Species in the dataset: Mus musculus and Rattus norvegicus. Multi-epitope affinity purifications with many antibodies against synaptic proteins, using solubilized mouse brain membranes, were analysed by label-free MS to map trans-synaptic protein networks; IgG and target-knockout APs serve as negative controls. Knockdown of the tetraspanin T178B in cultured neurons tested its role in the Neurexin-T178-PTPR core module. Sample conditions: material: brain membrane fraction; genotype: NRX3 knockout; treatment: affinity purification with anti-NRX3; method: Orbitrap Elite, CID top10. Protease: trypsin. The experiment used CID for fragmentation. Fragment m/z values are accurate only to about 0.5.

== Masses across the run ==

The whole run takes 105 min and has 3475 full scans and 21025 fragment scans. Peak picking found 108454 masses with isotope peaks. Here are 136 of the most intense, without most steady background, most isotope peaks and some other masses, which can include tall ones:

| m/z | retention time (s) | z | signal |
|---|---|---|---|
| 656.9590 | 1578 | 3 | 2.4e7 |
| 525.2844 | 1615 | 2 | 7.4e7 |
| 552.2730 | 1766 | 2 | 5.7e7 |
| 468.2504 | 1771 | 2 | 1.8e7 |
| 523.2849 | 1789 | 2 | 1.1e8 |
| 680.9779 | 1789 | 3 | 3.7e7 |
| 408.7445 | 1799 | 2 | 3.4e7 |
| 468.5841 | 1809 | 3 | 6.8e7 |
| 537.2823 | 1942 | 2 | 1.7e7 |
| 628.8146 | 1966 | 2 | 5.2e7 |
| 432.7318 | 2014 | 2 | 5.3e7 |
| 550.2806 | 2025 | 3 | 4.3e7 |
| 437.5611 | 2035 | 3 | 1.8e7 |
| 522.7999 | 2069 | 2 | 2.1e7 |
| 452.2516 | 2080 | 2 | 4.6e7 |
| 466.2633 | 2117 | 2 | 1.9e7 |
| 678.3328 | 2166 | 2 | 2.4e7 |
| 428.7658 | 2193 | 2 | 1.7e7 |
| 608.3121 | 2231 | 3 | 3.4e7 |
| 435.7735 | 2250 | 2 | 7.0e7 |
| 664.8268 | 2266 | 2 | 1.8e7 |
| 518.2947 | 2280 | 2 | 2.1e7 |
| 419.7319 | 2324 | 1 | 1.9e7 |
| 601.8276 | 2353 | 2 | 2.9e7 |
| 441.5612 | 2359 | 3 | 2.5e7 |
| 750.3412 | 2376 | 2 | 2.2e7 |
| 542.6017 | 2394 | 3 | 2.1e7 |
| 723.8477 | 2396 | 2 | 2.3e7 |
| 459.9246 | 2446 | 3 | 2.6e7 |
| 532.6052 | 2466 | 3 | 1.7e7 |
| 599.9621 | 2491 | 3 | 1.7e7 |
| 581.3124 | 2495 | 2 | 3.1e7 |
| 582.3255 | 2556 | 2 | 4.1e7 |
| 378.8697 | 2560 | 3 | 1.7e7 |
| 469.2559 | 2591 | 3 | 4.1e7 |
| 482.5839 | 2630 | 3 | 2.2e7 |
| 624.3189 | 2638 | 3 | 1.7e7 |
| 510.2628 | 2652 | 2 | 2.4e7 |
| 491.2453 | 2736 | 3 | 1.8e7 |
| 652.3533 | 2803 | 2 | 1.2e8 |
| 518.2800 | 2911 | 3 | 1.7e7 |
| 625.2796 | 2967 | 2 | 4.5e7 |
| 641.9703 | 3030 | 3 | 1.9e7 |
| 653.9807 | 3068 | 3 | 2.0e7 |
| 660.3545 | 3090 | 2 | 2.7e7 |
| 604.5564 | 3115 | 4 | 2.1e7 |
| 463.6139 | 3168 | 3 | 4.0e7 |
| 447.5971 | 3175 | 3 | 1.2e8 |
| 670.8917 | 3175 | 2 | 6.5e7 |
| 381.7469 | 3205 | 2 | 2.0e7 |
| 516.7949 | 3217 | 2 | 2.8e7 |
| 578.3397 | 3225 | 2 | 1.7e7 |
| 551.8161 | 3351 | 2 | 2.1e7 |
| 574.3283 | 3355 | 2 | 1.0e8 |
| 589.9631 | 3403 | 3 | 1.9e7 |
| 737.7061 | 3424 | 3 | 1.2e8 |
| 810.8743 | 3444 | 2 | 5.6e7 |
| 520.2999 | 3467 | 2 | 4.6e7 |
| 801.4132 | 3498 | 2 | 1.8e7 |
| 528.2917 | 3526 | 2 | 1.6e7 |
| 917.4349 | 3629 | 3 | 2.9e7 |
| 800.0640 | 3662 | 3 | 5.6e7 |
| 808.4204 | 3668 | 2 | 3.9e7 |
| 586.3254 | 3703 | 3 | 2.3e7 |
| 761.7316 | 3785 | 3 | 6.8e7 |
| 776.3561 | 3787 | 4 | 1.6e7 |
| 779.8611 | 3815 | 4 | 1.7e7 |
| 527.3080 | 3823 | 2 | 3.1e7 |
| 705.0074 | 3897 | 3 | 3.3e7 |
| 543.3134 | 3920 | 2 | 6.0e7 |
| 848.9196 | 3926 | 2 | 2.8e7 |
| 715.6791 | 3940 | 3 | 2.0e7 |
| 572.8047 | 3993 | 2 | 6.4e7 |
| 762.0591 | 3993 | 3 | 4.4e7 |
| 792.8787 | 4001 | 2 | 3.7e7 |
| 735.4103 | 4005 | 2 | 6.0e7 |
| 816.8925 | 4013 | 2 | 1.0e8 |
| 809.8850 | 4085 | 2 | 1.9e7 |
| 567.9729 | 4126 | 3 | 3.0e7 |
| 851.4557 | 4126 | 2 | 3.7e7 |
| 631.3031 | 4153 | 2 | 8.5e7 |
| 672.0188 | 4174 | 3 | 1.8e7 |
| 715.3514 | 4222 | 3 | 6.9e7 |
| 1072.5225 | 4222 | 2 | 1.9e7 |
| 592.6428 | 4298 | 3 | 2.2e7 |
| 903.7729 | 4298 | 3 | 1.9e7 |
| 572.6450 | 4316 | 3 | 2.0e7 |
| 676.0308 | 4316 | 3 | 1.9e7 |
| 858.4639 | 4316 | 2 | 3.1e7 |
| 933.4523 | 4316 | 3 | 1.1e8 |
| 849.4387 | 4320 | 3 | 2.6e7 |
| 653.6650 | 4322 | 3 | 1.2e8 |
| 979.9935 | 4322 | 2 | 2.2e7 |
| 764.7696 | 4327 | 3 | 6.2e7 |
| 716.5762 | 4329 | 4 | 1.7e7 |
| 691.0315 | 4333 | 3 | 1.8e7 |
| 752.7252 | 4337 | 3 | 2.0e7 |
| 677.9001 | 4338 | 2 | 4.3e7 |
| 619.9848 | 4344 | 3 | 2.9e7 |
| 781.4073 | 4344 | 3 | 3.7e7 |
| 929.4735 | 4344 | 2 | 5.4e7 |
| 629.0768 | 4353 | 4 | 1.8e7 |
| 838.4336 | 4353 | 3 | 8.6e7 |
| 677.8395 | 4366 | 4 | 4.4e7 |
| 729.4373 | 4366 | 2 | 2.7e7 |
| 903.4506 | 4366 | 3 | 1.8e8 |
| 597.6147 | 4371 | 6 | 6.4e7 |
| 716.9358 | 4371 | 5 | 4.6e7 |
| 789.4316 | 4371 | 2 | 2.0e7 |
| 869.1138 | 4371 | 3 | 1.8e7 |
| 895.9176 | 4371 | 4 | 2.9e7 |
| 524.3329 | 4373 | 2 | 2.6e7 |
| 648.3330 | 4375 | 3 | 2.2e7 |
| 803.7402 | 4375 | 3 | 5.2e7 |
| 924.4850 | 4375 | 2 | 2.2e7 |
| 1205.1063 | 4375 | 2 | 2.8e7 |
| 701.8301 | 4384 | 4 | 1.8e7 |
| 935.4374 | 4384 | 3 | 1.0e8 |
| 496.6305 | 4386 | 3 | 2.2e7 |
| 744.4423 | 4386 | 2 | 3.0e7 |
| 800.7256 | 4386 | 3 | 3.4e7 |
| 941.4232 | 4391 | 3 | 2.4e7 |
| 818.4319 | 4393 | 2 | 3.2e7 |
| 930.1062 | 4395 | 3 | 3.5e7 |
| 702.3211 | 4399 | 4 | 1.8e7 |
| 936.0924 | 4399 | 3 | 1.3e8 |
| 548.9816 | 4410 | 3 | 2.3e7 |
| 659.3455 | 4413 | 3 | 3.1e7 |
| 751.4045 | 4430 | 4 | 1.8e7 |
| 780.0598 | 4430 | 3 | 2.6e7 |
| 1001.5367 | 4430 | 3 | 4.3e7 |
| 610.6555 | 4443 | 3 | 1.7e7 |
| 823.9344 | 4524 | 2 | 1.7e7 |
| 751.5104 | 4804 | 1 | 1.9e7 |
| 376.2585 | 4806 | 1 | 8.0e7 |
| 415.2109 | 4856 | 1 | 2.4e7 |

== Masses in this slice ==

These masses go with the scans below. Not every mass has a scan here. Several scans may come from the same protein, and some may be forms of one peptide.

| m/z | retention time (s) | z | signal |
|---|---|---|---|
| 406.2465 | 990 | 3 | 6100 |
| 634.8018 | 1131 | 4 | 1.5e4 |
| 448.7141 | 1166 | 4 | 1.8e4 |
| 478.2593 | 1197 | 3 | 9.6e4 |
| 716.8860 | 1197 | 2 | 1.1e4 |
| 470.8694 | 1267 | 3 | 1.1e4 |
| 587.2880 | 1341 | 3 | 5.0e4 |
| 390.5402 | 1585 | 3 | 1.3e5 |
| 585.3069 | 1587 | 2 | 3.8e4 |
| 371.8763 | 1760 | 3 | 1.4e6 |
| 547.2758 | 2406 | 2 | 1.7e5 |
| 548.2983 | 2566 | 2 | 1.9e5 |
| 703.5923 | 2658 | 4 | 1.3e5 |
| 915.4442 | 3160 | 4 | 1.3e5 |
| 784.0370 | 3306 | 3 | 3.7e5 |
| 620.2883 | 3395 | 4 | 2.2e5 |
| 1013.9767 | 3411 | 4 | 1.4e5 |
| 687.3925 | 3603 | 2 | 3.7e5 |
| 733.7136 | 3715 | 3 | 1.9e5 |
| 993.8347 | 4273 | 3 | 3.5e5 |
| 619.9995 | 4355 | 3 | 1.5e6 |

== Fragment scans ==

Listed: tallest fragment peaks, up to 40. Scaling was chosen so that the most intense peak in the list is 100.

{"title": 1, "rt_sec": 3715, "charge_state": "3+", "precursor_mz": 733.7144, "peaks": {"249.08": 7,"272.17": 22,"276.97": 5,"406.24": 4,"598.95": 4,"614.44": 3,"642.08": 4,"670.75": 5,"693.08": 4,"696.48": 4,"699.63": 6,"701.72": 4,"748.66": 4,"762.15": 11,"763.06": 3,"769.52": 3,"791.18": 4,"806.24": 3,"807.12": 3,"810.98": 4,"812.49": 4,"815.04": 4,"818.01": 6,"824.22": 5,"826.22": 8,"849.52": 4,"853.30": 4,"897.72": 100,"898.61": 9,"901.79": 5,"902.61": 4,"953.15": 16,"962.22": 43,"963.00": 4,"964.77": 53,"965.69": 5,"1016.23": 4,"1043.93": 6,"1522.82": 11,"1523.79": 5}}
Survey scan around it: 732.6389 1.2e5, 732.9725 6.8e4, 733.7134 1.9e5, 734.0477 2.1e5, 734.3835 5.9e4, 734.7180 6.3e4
Peptide matches:
1) LYEPDQLQELKIDNLDPR - fairly high
Protein: Constitutive coactivator of PPAR-gamma-like protein 1 (FAM120A, Q6A0A9, Mus musculus)
Labelled peaks: 249.08 is a(2) | 272.17 is y(2) | 276.97 is b(2) | 406.24 is b(3) | 614.44 is y(5) | 897.72 is y(15)++ | 953.15 is y(16)-H2O++ | 962.22 is y(16)++ | 964.77 is b(16)++

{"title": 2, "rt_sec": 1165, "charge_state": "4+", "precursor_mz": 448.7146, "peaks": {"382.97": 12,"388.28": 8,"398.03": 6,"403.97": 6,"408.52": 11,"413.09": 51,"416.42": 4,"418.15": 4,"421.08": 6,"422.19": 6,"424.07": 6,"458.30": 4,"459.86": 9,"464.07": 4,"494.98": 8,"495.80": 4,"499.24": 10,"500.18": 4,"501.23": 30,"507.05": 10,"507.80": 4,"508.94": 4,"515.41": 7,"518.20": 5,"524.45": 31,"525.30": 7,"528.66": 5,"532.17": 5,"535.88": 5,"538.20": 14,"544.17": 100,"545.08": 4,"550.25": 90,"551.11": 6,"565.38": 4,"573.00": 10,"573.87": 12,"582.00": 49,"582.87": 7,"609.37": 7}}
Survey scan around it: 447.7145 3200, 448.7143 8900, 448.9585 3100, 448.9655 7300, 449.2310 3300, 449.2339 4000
Peptide matches:
1) GSEENLDETREQKEK - medium
Protein: Alpha-adducin (Add1, Q9QYC0, Mus musculus), if the peptide is right
Labelled peaks: 388.28 is y(9)+++ | 459.86 is y(7)++ | 499.24 is b(5)-H2O | 507.05 is y(12)+++ | 524.45 is y(8)++ | 550.25 is y(13)+++ | 582.00 is y(9)++

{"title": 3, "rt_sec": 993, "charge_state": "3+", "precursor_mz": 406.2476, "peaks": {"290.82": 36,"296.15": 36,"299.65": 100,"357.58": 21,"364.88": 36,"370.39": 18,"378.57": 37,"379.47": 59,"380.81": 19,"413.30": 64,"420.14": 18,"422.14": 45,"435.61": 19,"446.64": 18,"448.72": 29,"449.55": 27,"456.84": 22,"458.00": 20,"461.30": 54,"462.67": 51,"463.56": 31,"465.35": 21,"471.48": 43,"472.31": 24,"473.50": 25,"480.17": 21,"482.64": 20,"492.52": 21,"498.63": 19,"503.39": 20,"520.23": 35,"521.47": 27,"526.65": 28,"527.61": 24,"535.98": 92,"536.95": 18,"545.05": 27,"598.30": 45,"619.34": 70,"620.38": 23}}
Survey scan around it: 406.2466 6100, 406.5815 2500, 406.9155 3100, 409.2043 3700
Peptide matches:
1) IRHLVHSVQK - high
Protein: Disks large-associated protein 1 (Dlgap1, Q9D415, Mus musculus) (or a close relative)
Labelled peaks: 299.65 is y(5)++ | 378.57 is b(6)++ | 422.14 is b(7)++ | 461.30 is y(4) | 520.23 is b(4) | 535.98 is b(9)++ | 598.30 is y(5) | 619.34 is b(5) | 620.38 is b(5) 13C

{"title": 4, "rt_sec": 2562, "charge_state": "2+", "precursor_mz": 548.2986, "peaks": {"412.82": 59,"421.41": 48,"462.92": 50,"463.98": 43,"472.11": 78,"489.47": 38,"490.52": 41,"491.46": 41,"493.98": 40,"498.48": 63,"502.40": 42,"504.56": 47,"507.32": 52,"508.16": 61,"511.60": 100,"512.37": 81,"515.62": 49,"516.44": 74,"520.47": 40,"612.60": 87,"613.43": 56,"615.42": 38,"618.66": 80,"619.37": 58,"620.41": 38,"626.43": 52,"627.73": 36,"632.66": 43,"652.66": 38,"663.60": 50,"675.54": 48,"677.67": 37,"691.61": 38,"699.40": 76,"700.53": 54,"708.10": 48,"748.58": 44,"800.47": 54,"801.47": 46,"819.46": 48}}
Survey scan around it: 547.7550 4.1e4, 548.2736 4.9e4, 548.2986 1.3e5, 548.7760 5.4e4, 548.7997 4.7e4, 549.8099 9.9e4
Peptide matches:
1) REAFKTTSR - fairly high
Protein: Carbohydrate sulfotransferase 5 (Chst5, Q9QUP4, Mus musculus)
Labelled peaks: no ion series assigned

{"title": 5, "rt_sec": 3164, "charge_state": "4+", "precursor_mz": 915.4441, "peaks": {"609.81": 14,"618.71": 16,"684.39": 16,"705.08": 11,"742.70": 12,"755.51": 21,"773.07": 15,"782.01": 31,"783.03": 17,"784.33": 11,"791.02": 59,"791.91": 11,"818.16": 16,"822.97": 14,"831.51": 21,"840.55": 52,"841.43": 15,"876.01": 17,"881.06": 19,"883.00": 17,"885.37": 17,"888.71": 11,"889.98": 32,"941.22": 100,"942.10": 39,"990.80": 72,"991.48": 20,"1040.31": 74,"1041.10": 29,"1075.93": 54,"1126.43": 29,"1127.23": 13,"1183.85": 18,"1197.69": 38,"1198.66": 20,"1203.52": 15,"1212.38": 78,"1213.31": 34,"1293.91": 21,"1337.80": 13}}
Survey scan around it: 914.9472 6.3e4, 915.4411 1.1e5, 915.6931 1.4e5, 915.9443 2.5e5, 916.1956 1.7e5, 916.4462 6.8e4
Peptide matches:
1) RPGASQAGC(+57.02)TSYGDTAVVPSEEKLPSSYSSLTLDK - fairly high
Protein: Rho GTPase-activating protein 32 (Arhgap32, Q811P8, Mus musculus)
Labelled peaks: 705.08 is b(14)++ | 755.51 is b(15)++ | 791.02 is b(16)++ | 831.51 is b(17)-H2O++ | 840.55 is b(17)++ | 881.06 is b(18)-H2O++ | 883.00 is b(26)+++ | 885.37 is b(9) | 889.98 is b(18)++ | 941.22 is y(17)++ | 990.80 is y(18)++ | 1040.31 is y(19)++ | 1075.93 is y(20)++ | 1126.43 is y(21)++ | 1183.85 is y(22)++ | 1197.69 is y(11) | 1198.66 is y(11) 13C | 1212.38 is y(23)++ | 1293.91 is y(24)++

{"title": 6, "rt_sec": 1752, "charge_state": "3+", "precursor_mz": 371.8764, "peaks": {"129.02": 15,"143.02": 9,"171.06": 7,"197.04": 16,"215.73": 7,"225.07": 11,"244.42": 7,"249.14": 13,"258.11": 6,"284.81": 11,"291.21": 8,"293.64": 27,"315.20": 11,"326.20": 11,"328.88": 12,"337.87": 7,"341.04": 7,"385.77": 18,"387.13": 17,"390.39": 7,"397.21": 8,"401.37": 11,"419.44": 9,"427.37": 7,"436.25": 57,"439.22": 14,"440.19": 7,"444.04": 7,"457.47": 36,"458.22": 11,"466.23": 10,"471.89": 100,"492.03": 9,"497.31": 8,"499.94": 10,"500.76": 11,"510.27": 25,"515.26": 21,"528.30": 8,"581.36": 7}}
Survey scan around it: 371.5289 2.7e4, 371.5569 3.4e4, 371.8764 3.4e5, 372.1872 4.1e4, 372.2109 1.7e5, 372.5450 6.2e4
Peptide matches:
1) DKPVSFHKR - low
Protein: THAP domain containing 1 (Thap1, F5BZ31, Rattus norvegicus), if the peptide is right
Labelled peaks: 171.06 is b(3)++ | 328.88 is b(6)-H2O++ or y(5)-H2O++ | 341.04 is b(3) | 387.13 is y(6)++ | 397.21 is b(7)-H2O++ | 436.25 is y(7)++ | 499.94 is y(8)++

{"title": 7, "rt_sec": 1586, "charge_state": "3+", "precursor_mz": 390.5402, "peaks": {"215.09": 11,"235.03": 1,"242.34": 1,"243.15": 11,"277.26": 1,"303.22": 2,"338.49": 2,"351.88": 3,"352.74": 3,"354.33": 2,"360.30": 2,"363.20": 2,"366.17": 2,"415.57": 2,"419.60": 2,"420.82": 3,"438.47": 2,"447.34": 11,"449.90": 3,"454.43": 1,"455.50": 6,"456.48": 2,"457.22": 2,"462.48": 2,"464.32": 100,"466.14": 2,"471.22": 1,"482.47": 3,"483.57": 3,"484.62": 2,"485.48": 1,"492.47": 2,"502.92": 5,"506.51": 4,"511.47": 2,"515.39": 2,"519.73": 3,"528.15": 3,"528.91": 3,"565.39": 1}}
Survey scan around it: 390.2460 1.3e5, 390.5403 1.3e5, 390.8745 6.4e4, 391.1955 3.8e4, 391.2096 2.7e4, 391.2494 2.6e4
Peptide matches:
1) LEPHQVYGAR - high
Protein: Rho GTPase-activating protein 32 (Arhgap32, Q811P8, Mus musculus)
Labelled peaks: 215.09 is a(2) | 243.15 is b(2) | 464.32 is y(8)++ | 466.14 is y(4)

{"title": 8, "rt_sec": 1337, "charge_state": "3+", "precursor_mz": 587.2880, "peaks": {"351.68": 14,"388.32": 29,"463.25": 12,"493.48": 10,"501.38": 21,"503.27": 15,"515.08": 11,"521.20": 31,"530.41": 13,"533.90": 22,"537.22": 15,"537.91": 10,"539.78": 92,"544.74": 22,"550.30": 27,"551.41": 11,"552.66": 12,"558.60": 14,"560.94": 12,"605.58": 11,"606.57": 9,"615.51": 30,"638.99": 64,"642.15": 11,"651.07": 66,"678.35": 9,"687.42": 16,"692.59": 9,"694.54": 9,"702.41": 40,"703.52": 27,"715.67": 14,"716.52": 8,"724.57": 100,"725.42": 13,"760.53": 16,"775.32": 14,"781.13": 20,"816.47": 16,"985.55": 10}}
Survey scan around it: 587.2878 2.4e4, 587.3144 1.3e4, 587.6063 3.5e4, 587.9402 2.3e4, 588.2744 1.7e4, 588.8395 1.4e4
Peptide matches:
1) AGALM(+15.99)ARPNSPQSSGSGR - high
Protein: Ankyrin repeat domain-containing protein 63 (Ankrd63, A2ARS0, Mus musculus)
Labelled peaks: 388.32 is y(8)++ | 463.25 is y(5) | 493.48 is b(10)++ | 521.20 is y(15)+++ | 537.22 is y(11)++ | 550.30 is y(6) | 551.41 is y(6) 13C | 615.51 is y(12)++ | 651.07 is y(13)++ | 678.35 is y(7) | 687.42 is b(7) | 724.57 is y(14)++ | 775.32 is y(8) | 781.13 is y(15)++ | 816.47 is y(16)++ | 985.55 is b(10)

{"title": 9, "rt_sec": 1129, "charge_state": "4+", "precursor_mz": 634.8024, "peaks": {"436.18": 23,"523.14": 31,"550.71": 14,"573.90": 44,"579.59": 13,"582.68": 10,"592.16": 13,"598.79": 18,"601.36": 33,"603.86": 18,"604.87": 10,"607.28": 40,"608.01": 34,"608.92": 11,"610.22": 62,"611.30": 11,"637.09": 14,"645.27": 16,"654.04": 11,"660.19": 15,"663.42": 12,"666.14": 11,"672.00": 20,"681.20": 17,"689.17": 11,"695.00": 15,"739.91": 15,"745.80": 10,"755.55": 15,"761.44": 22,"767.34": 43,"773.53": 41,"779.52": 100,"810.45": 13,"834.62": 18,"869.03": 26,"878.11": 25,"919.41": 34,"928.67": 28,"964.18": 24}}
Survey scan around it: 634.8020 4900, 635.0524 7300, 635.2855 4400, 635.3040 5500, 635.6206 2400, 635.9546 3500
Peptide matches:
1) AETGNTAKPARPPSDSSSTASSSSSR - high
Protein: Neuron navigator 3 (Nav3, Q80TN7, Mus musculus)
Labelled peaks: 436.18 is y(4) | 523.14 is y(5) | 592.16 is y(6)-H2O | 610.22 is y(6) | 611.30 is y(6) 13C | 645.27 is b(7) | 672.00 is y(14)++ or b(21)+++ | 681.20 is y(7) | 745.80 is y(23)+++ | 773.53 is b(8) or y(24)-H2O+++ | 779.52 is y(24)+++ | 834.62 is b(17)++ | 878.11 is b(18)++ | 919.41 is b(19)-H2O++ | 928.67 is b(19)++ | 964.18 is b(20)++

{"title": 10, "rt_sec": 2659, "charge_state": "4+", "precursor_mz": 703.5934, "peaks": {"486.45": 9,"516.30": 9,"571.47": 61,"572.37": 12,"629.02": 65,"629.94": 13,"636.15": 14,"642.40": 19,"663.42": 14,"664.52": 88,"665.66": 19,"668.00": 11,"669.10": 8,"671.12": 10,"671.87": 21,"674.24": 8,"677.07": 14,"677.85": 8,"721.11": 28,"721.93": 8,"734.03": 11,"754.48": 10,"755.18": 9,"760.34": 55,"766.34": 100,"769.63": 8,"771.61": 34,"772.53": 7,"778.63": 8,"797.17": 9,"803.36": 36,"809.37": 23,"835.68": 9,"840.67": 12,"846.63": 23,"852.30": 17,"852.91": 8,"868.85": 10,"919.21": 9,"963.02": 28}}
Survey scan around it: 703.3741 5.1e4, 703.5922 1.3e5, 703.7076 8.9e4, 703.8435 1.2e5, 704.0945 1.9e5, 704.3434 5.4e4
Peptide matches:
1) SGLEEPGKDGDGQTLAN(+0.98)GLGPVGESNRR - fairly high
2) SGLEEPGKDGDGQTLANGLGPVGESN(+0.98)RR - very low
Same sequence; the site is what is uncertain.
Protein: Liprin-alpha-3 (Ppfia3, P60469, Mus musculus)
Labelled peaks for the first candidate: 516.30 is b(5) | 571.47 is y(11)++ | 629.02 is y(12)++ | 664.52 is y(13)++ | 721.11 is y(14)++ | 734.03 is b(15)-H2O++ or y(22)+++ | 766.34 is y(23)+++ | 771.61 is y(15)++ | 778.63 is b(16)++ | 835.68 is y(16)++ or b(17)++ | 852.30 is y(25)+++

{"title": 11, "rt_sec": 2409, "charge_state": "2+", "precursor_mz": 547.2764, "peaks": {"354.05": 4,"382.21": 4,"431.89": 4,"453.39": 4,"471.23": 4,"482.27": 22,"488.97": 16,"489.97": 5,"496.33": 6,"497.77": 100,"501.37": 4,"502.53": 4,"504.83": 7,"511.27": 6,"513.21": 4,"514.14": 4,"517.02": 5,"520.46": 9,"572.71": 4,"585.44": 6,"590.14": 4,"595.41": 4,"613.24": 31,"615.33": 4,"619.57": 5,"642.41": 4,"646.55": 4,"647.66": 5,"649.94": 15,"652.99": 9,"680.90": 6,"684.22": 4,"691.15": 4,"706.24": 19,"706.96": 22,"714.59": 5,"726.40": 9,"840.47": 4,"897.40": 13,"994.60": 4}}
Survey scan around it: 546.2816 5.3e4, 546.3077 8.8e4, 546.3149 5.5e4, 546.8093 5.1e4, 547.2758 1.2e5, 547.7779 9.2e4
Peptide matches:
1) VPGNLMGSYR - high
Protein: Gamma-aminobutyric acid receptor subunit delta (Gabrd, P22933, Mus musculus)
Labelled peaks: 482.27 is y(4) | 488.97 is y(9)-H2O++ | 497.77 is y(9)++ | 613.24 is y(5) | 726.40 is y(6) | 840.47 is y(7) | 897.40 is y(8) | 994.60 is y(9)

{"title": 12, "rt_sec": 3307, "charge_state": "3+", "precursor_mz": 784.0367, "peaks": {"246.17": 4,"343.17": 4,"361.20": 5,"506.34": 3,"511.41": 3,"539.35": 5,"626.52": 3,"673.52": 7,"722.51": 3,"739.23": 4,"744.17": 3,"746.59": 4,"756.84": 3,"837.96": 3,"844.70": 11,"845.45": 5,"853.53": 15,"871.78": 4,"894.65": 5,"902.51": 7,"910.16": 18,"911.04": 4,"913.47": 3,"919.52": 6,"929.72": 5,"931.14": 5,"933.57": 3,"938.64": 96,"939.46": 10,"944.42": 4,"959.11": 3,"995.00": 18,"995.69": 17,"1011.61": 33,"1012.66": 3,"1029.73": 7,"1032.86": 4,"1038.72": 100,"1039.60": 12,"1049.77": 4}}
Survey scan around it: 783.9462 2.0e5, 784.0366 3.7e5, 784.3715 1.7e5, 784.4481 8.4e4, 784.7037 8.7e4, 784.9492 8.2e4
Peptide matches:
1) C(+57.02)LSIGIQVDDAEEPEKMAESK at M+1 - fairly high
Protein: Disks large-associated protein 1 (Dlgap1, Q9D415, Mus musculus)
Labelled peaks: 246.17 is a(2) | 343.17 is b(3)-H2O | 361.20 is b(3) | 844.70 is y(15)-H2O++ or y(15)-NH3++ | 853.53 is y(15)++ or b(8)-H2O | 902.51 is y(8)-NH3 | 910.16 is y(16)++ | 919.52 is y(8) | 938.64 is y(17)++ | 995.00 is y(18)++ | 1038.72 is y(19)++

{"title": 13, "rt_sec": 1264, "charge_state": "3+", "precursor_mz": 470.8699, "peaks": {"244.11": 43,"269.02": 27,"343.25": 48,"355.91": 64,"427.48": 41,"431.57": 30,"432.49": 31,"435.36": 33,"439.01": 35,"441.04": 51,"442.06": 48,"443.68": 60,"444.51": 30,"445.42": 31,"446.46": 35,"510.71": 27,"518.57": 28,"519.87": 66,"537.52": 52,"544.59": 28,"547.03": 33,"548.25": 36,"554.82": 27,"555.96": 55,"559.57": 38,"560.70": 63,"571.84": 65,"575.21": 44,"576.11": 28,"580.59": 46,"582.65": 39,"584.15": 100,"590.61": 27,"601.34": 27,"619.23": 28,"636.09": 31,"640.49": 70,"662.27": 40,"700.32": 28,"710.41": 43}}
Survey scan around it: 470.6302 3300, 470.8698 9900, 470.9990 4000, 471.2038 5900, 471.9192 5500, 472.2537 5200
Peptide matches:
1) MHDS(+27.99)HLSSDEPK - fairly high
Protein: Excitatory amino acid transporter 2 (Slc1a2, P43006, Mus musculus)
Labelled peaks: 244.11 is y(2) | 269.02 is b(2) | 510.71 is b(9)-H2O++ | 519.87 is b(9)++ | 571.84 is y(10)++ | 575.21 is y(5) | 584.15 is b(10)++ | 636.09 is b(5) | 640.49 is y(11)++ | 662.27 is y(6)

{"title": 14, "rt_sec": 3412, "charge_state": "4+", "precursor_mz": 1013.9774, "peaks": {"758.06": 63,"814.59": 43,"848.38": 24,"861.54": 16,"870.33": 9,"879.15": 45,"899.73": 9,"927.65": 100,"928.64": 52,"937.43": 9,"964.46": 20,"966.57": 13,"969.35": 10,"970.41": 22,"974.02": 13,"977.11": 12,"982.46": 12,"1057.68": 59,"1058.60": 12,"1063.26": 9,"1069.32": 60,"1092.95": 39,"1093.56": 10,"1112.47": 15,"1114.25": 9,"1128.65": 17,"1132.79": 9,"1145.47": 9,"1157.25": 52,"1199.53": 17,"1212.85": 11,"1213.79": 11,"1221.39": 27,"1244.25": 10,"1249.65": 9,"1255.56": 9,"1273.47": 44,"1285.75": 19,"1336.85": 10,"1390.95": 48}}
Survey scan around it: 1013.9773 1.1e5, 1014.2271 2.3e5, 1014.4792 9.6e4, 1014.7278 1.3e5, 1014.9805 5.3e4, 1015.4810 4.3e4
Peptide matches:
1) EAQETC(+57.02)EPEAQPLEQGAAEEVELPGTEERPVLSSQSK - fairly high
Protein: Rho GTPase-activating protein 32 (Arhgap32, Q811P8, Mus musculus)
Labelled peaks: 758.06 is y(14)++ | 814.59 is y(23)+++ or y(15)++ | 848.38 is b(7) | 879.15 is y(16)++ | 927.65 is y(26)+++ | 970.41 is b(18)++ or y(27)+++ | 1057.68 is y(19)++ | 1069.32 is y(30)+++ | 1092.95 is y(20)++ | 1112.47 is y(31)+++ or y(10)-H2O | 1128.65 is y(21)++ | 1145.47 is b(10) | 1157.25 is y(22)++ | 1199.53 is y(33)+++ | 1221.39 is y(23)++ | 1255.56 is b(11)-H2O | 1273.47 is b(11) | 1285.75 is y(24)++ | 1390.95 is y(26)++

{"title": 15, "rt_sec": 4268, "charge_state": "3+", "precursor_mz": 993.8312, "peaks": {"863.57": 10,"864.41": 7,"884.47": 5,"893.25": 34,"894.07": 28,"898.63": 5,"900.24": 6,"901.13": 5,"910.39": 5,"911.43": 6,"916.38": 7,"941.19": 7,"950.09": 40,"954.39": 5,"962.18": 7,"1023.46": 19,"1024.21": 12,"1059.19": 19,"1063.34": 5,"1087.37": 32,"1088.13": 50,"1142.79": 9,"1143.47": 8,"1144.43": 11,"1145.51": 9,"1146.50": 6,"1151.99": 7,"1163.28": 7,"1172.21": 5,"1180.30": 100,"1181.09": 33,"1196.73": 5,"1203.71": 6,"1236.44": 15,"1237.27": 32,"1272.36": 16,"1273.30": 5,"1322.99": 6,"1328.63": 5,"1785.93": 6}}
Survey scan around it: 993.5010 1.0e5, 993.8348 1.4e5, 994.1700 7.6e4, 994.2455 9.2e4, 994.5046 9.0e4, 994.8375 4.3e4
Peptide matches:
1) TYATALGQGAFLPTELSLPHPDTQ(+0.98)IHAE - medium
Protein: Rho GTPase-activating protein 32 (Arhgap32, Q811P8, Mus musculus), if the peptide is right
Labelled peaks: 863.57 is b(9) | 864.41 is b(9) 13C | 884.47 is y(16)-H2O++ | 893.25 is y(16)++ | 911.43 is y(8) | 916.38 is b(10)-H2O | 941.19 is y(17)-H2O++ | 950.09 is y(17)++ | 1023.46 is y(18)++ | 1059.19 is y(19)++ | 1087.37 is y(20)++ | 1142.79 is y(21)-H2O++ | 1180.30 is y(22)++ | 1236.44 is y(23)++ | 1272.36 is y(24)++ | 1322.99 is y(25)++ | 1328.63 is y(12)-NH3 | 1785.93 is y(16)

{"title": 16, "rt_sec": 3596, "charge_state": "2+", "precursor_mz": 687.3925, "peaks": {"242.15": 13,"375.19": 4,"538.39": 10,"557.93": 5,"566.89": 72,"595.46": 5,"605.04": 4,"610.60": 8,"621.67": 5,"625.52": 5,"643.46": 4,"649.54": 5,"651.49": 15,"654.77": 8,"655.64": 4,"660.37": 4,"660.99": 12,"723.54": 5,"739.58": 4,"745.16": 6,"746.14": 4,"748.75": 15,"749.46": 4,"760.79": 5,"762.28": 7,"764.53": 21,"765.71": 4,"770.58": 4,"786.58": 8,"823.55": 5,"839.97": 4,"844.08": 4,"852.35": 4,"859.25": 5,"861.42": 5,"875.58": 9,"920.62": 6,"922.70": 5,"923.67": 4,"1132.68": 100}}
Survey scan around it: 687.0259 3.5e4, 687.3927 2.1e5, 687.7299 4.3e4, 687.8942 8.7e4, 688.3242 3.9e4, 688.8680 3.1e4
Peptide matches:
1) LQPDGVILYSIR - high
Protein: Gamma-aminobutyric acid receptor subunit delta (Gabrd, P22933, Mus musculus)
Labelled peaks: 242.15 is b(2) | 375.19 is y(3) | 538.39 is y(4) | 557.93 is y(10)-H2O++ | 566.89 is y(10)++ | 651.49 is y(5) | 723.54 is b(7) | 764.53 is y(6) | 765.71 is y(6) 13C | 920.62 is y(8) | 1132.68 is y(10)

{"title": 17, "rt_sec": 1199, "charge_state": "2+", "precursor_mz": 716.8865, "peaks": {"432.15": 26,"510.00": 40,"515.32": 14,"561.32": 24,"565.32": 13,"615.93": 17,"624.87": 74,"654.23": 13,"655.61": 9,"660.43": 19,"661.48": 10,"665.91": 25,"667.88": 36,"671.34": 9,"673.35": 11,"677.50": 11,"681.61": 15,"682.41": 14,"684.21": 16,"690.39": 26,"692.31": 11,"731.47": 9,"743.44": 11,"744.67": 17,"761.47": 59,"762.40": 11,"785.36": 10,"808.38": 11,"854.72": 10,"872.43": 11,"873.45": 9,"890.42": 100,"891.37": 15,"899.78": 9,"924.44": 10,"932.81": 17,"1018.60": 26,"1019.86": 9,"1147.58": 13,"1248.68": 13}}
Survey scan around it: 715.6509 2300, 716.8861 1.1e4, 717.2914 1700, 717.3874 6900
Peptide matches:
1) AITEKETVEKER - high
Protein: Secretogranin-3 (Scg3, P47867, Mus musculus)
Labelled peaks: 432.15 is y(3) | 510.00 is y(8)++ | 515.32 is a(5) | 561.32 is y(4) | 565.32 is b(10)++ or y(9)-H2O++ | 624.87 is y(10)++ | 660.43 is y(5) | 661.48 is y(5) 13C | 681.61 is y(11)++ | 743.44 is y(6)-H2O | 761.47 is y(6) | 762.40 is y(6) 13C | 872.43 is b(8) or y(7)-H2O | 890.42 is y(7) | 891.37 is y(7) 13C | 1018.60 is y(8) | 1147.58 is y(9) | 1248.68 is y(10)

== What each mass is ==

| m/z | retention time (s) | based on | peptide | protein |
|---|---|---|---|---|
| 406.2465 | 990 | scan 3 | IRHLVHSVQK | Dlgap1 (or a close relative) |
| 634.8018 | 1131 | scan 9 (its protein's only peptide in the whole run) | AETGNTAKPARPPSDSSSTASSSSSR | Nav3 (rests on one peptide) |
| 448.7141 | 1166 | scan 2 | GSEENLDETREQKEK (uncertain) | Add1, if the peptide is right |
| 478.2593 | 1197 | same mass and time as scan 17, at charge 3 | AITEKETVEKER | Scg3 |
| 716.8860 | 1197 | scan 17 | AITEKETVEKER | Scg3 |
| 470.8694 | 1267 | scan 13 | MHDS(+27.99)HLSSDEPK | Slc1a2 |
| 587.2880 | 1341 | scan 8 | AGALM(+15.99)ARPNSPQSSGSGR | Ankrd63 |
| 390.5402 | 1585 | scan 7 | LEPHQVYGAR | Arhgap32 |
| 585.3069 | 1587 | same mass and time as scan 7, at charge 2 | LEPHQVYGAR | Arhgap32 |
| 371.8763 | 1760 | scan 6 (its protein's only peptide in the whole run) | DKPVSFHKR (only a guess) | Thap1, if the peptide is right (rests on one peptide) |
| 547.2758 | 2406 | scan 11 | VPGNLMGSYR | Gabrd |
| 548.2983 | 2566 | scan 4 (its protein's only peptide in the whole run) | REAFKTTSR | Chst5 (rests on one peptide) |
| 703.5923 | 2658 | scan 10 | SGLEEPGKDGDGQTLAN(+0.98)GLGPVGESNRR (site uncertain) | Ppfia3 |
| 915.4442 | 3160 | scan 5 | RPGASQAGC(+57.02)TSYGDTAVVPSEEKLPSSYSSLTLDK | Arhgap32 |
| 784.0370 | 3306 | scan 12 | C(+57.02)LSIGIQVDDAEEPEKMAESK at M+1 | Dlgap1 |
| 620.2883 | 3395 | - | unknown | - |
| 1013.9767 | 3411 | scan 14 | EAQETC(+57.02)EPEAQPLEQGAAEEVELPGTEERPVLSSQSK | Arhgap32 |
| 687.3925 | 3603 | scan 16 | LQPDGVILYSIR | Gabrd |
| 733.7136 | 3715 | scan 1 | LYEPDQLQELKIDNLDPR | FAM120A |
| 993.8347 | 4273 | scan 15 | TYATALGQGAFLPTELSLPHPDTQ(+0.98)IHAE (uncertain) | Arhgap32, if the peptide is right |
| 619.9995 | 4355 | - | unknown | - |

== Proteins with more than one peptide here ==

- Scans 3 and 12: 2 peptides of Disks large-associated protein 1 (Dlgap1, Q9D415, Mus musculus). These scans cover residues 138-147 and 664-684 of its 992 residues. 1 of the peptides could also come from a close relative.
- Scans 5, 7 and 14: 3 peptides of Rho GTPase-activating protein 32 (Arhgap32, Q811P8, Mus musculus). These scans cover residues 967-1003, 1063-1097 and 1517-1526 of its 2089 residues. Scan 15 may belong here too.
- Scans 11 and 16: 2 peptides of Gamma-aminobutyric acid receptor subunit delta (Gabrd, P22933, Mus musculus). These scans cover residues 146-157 and 383-392 of its 449 residues.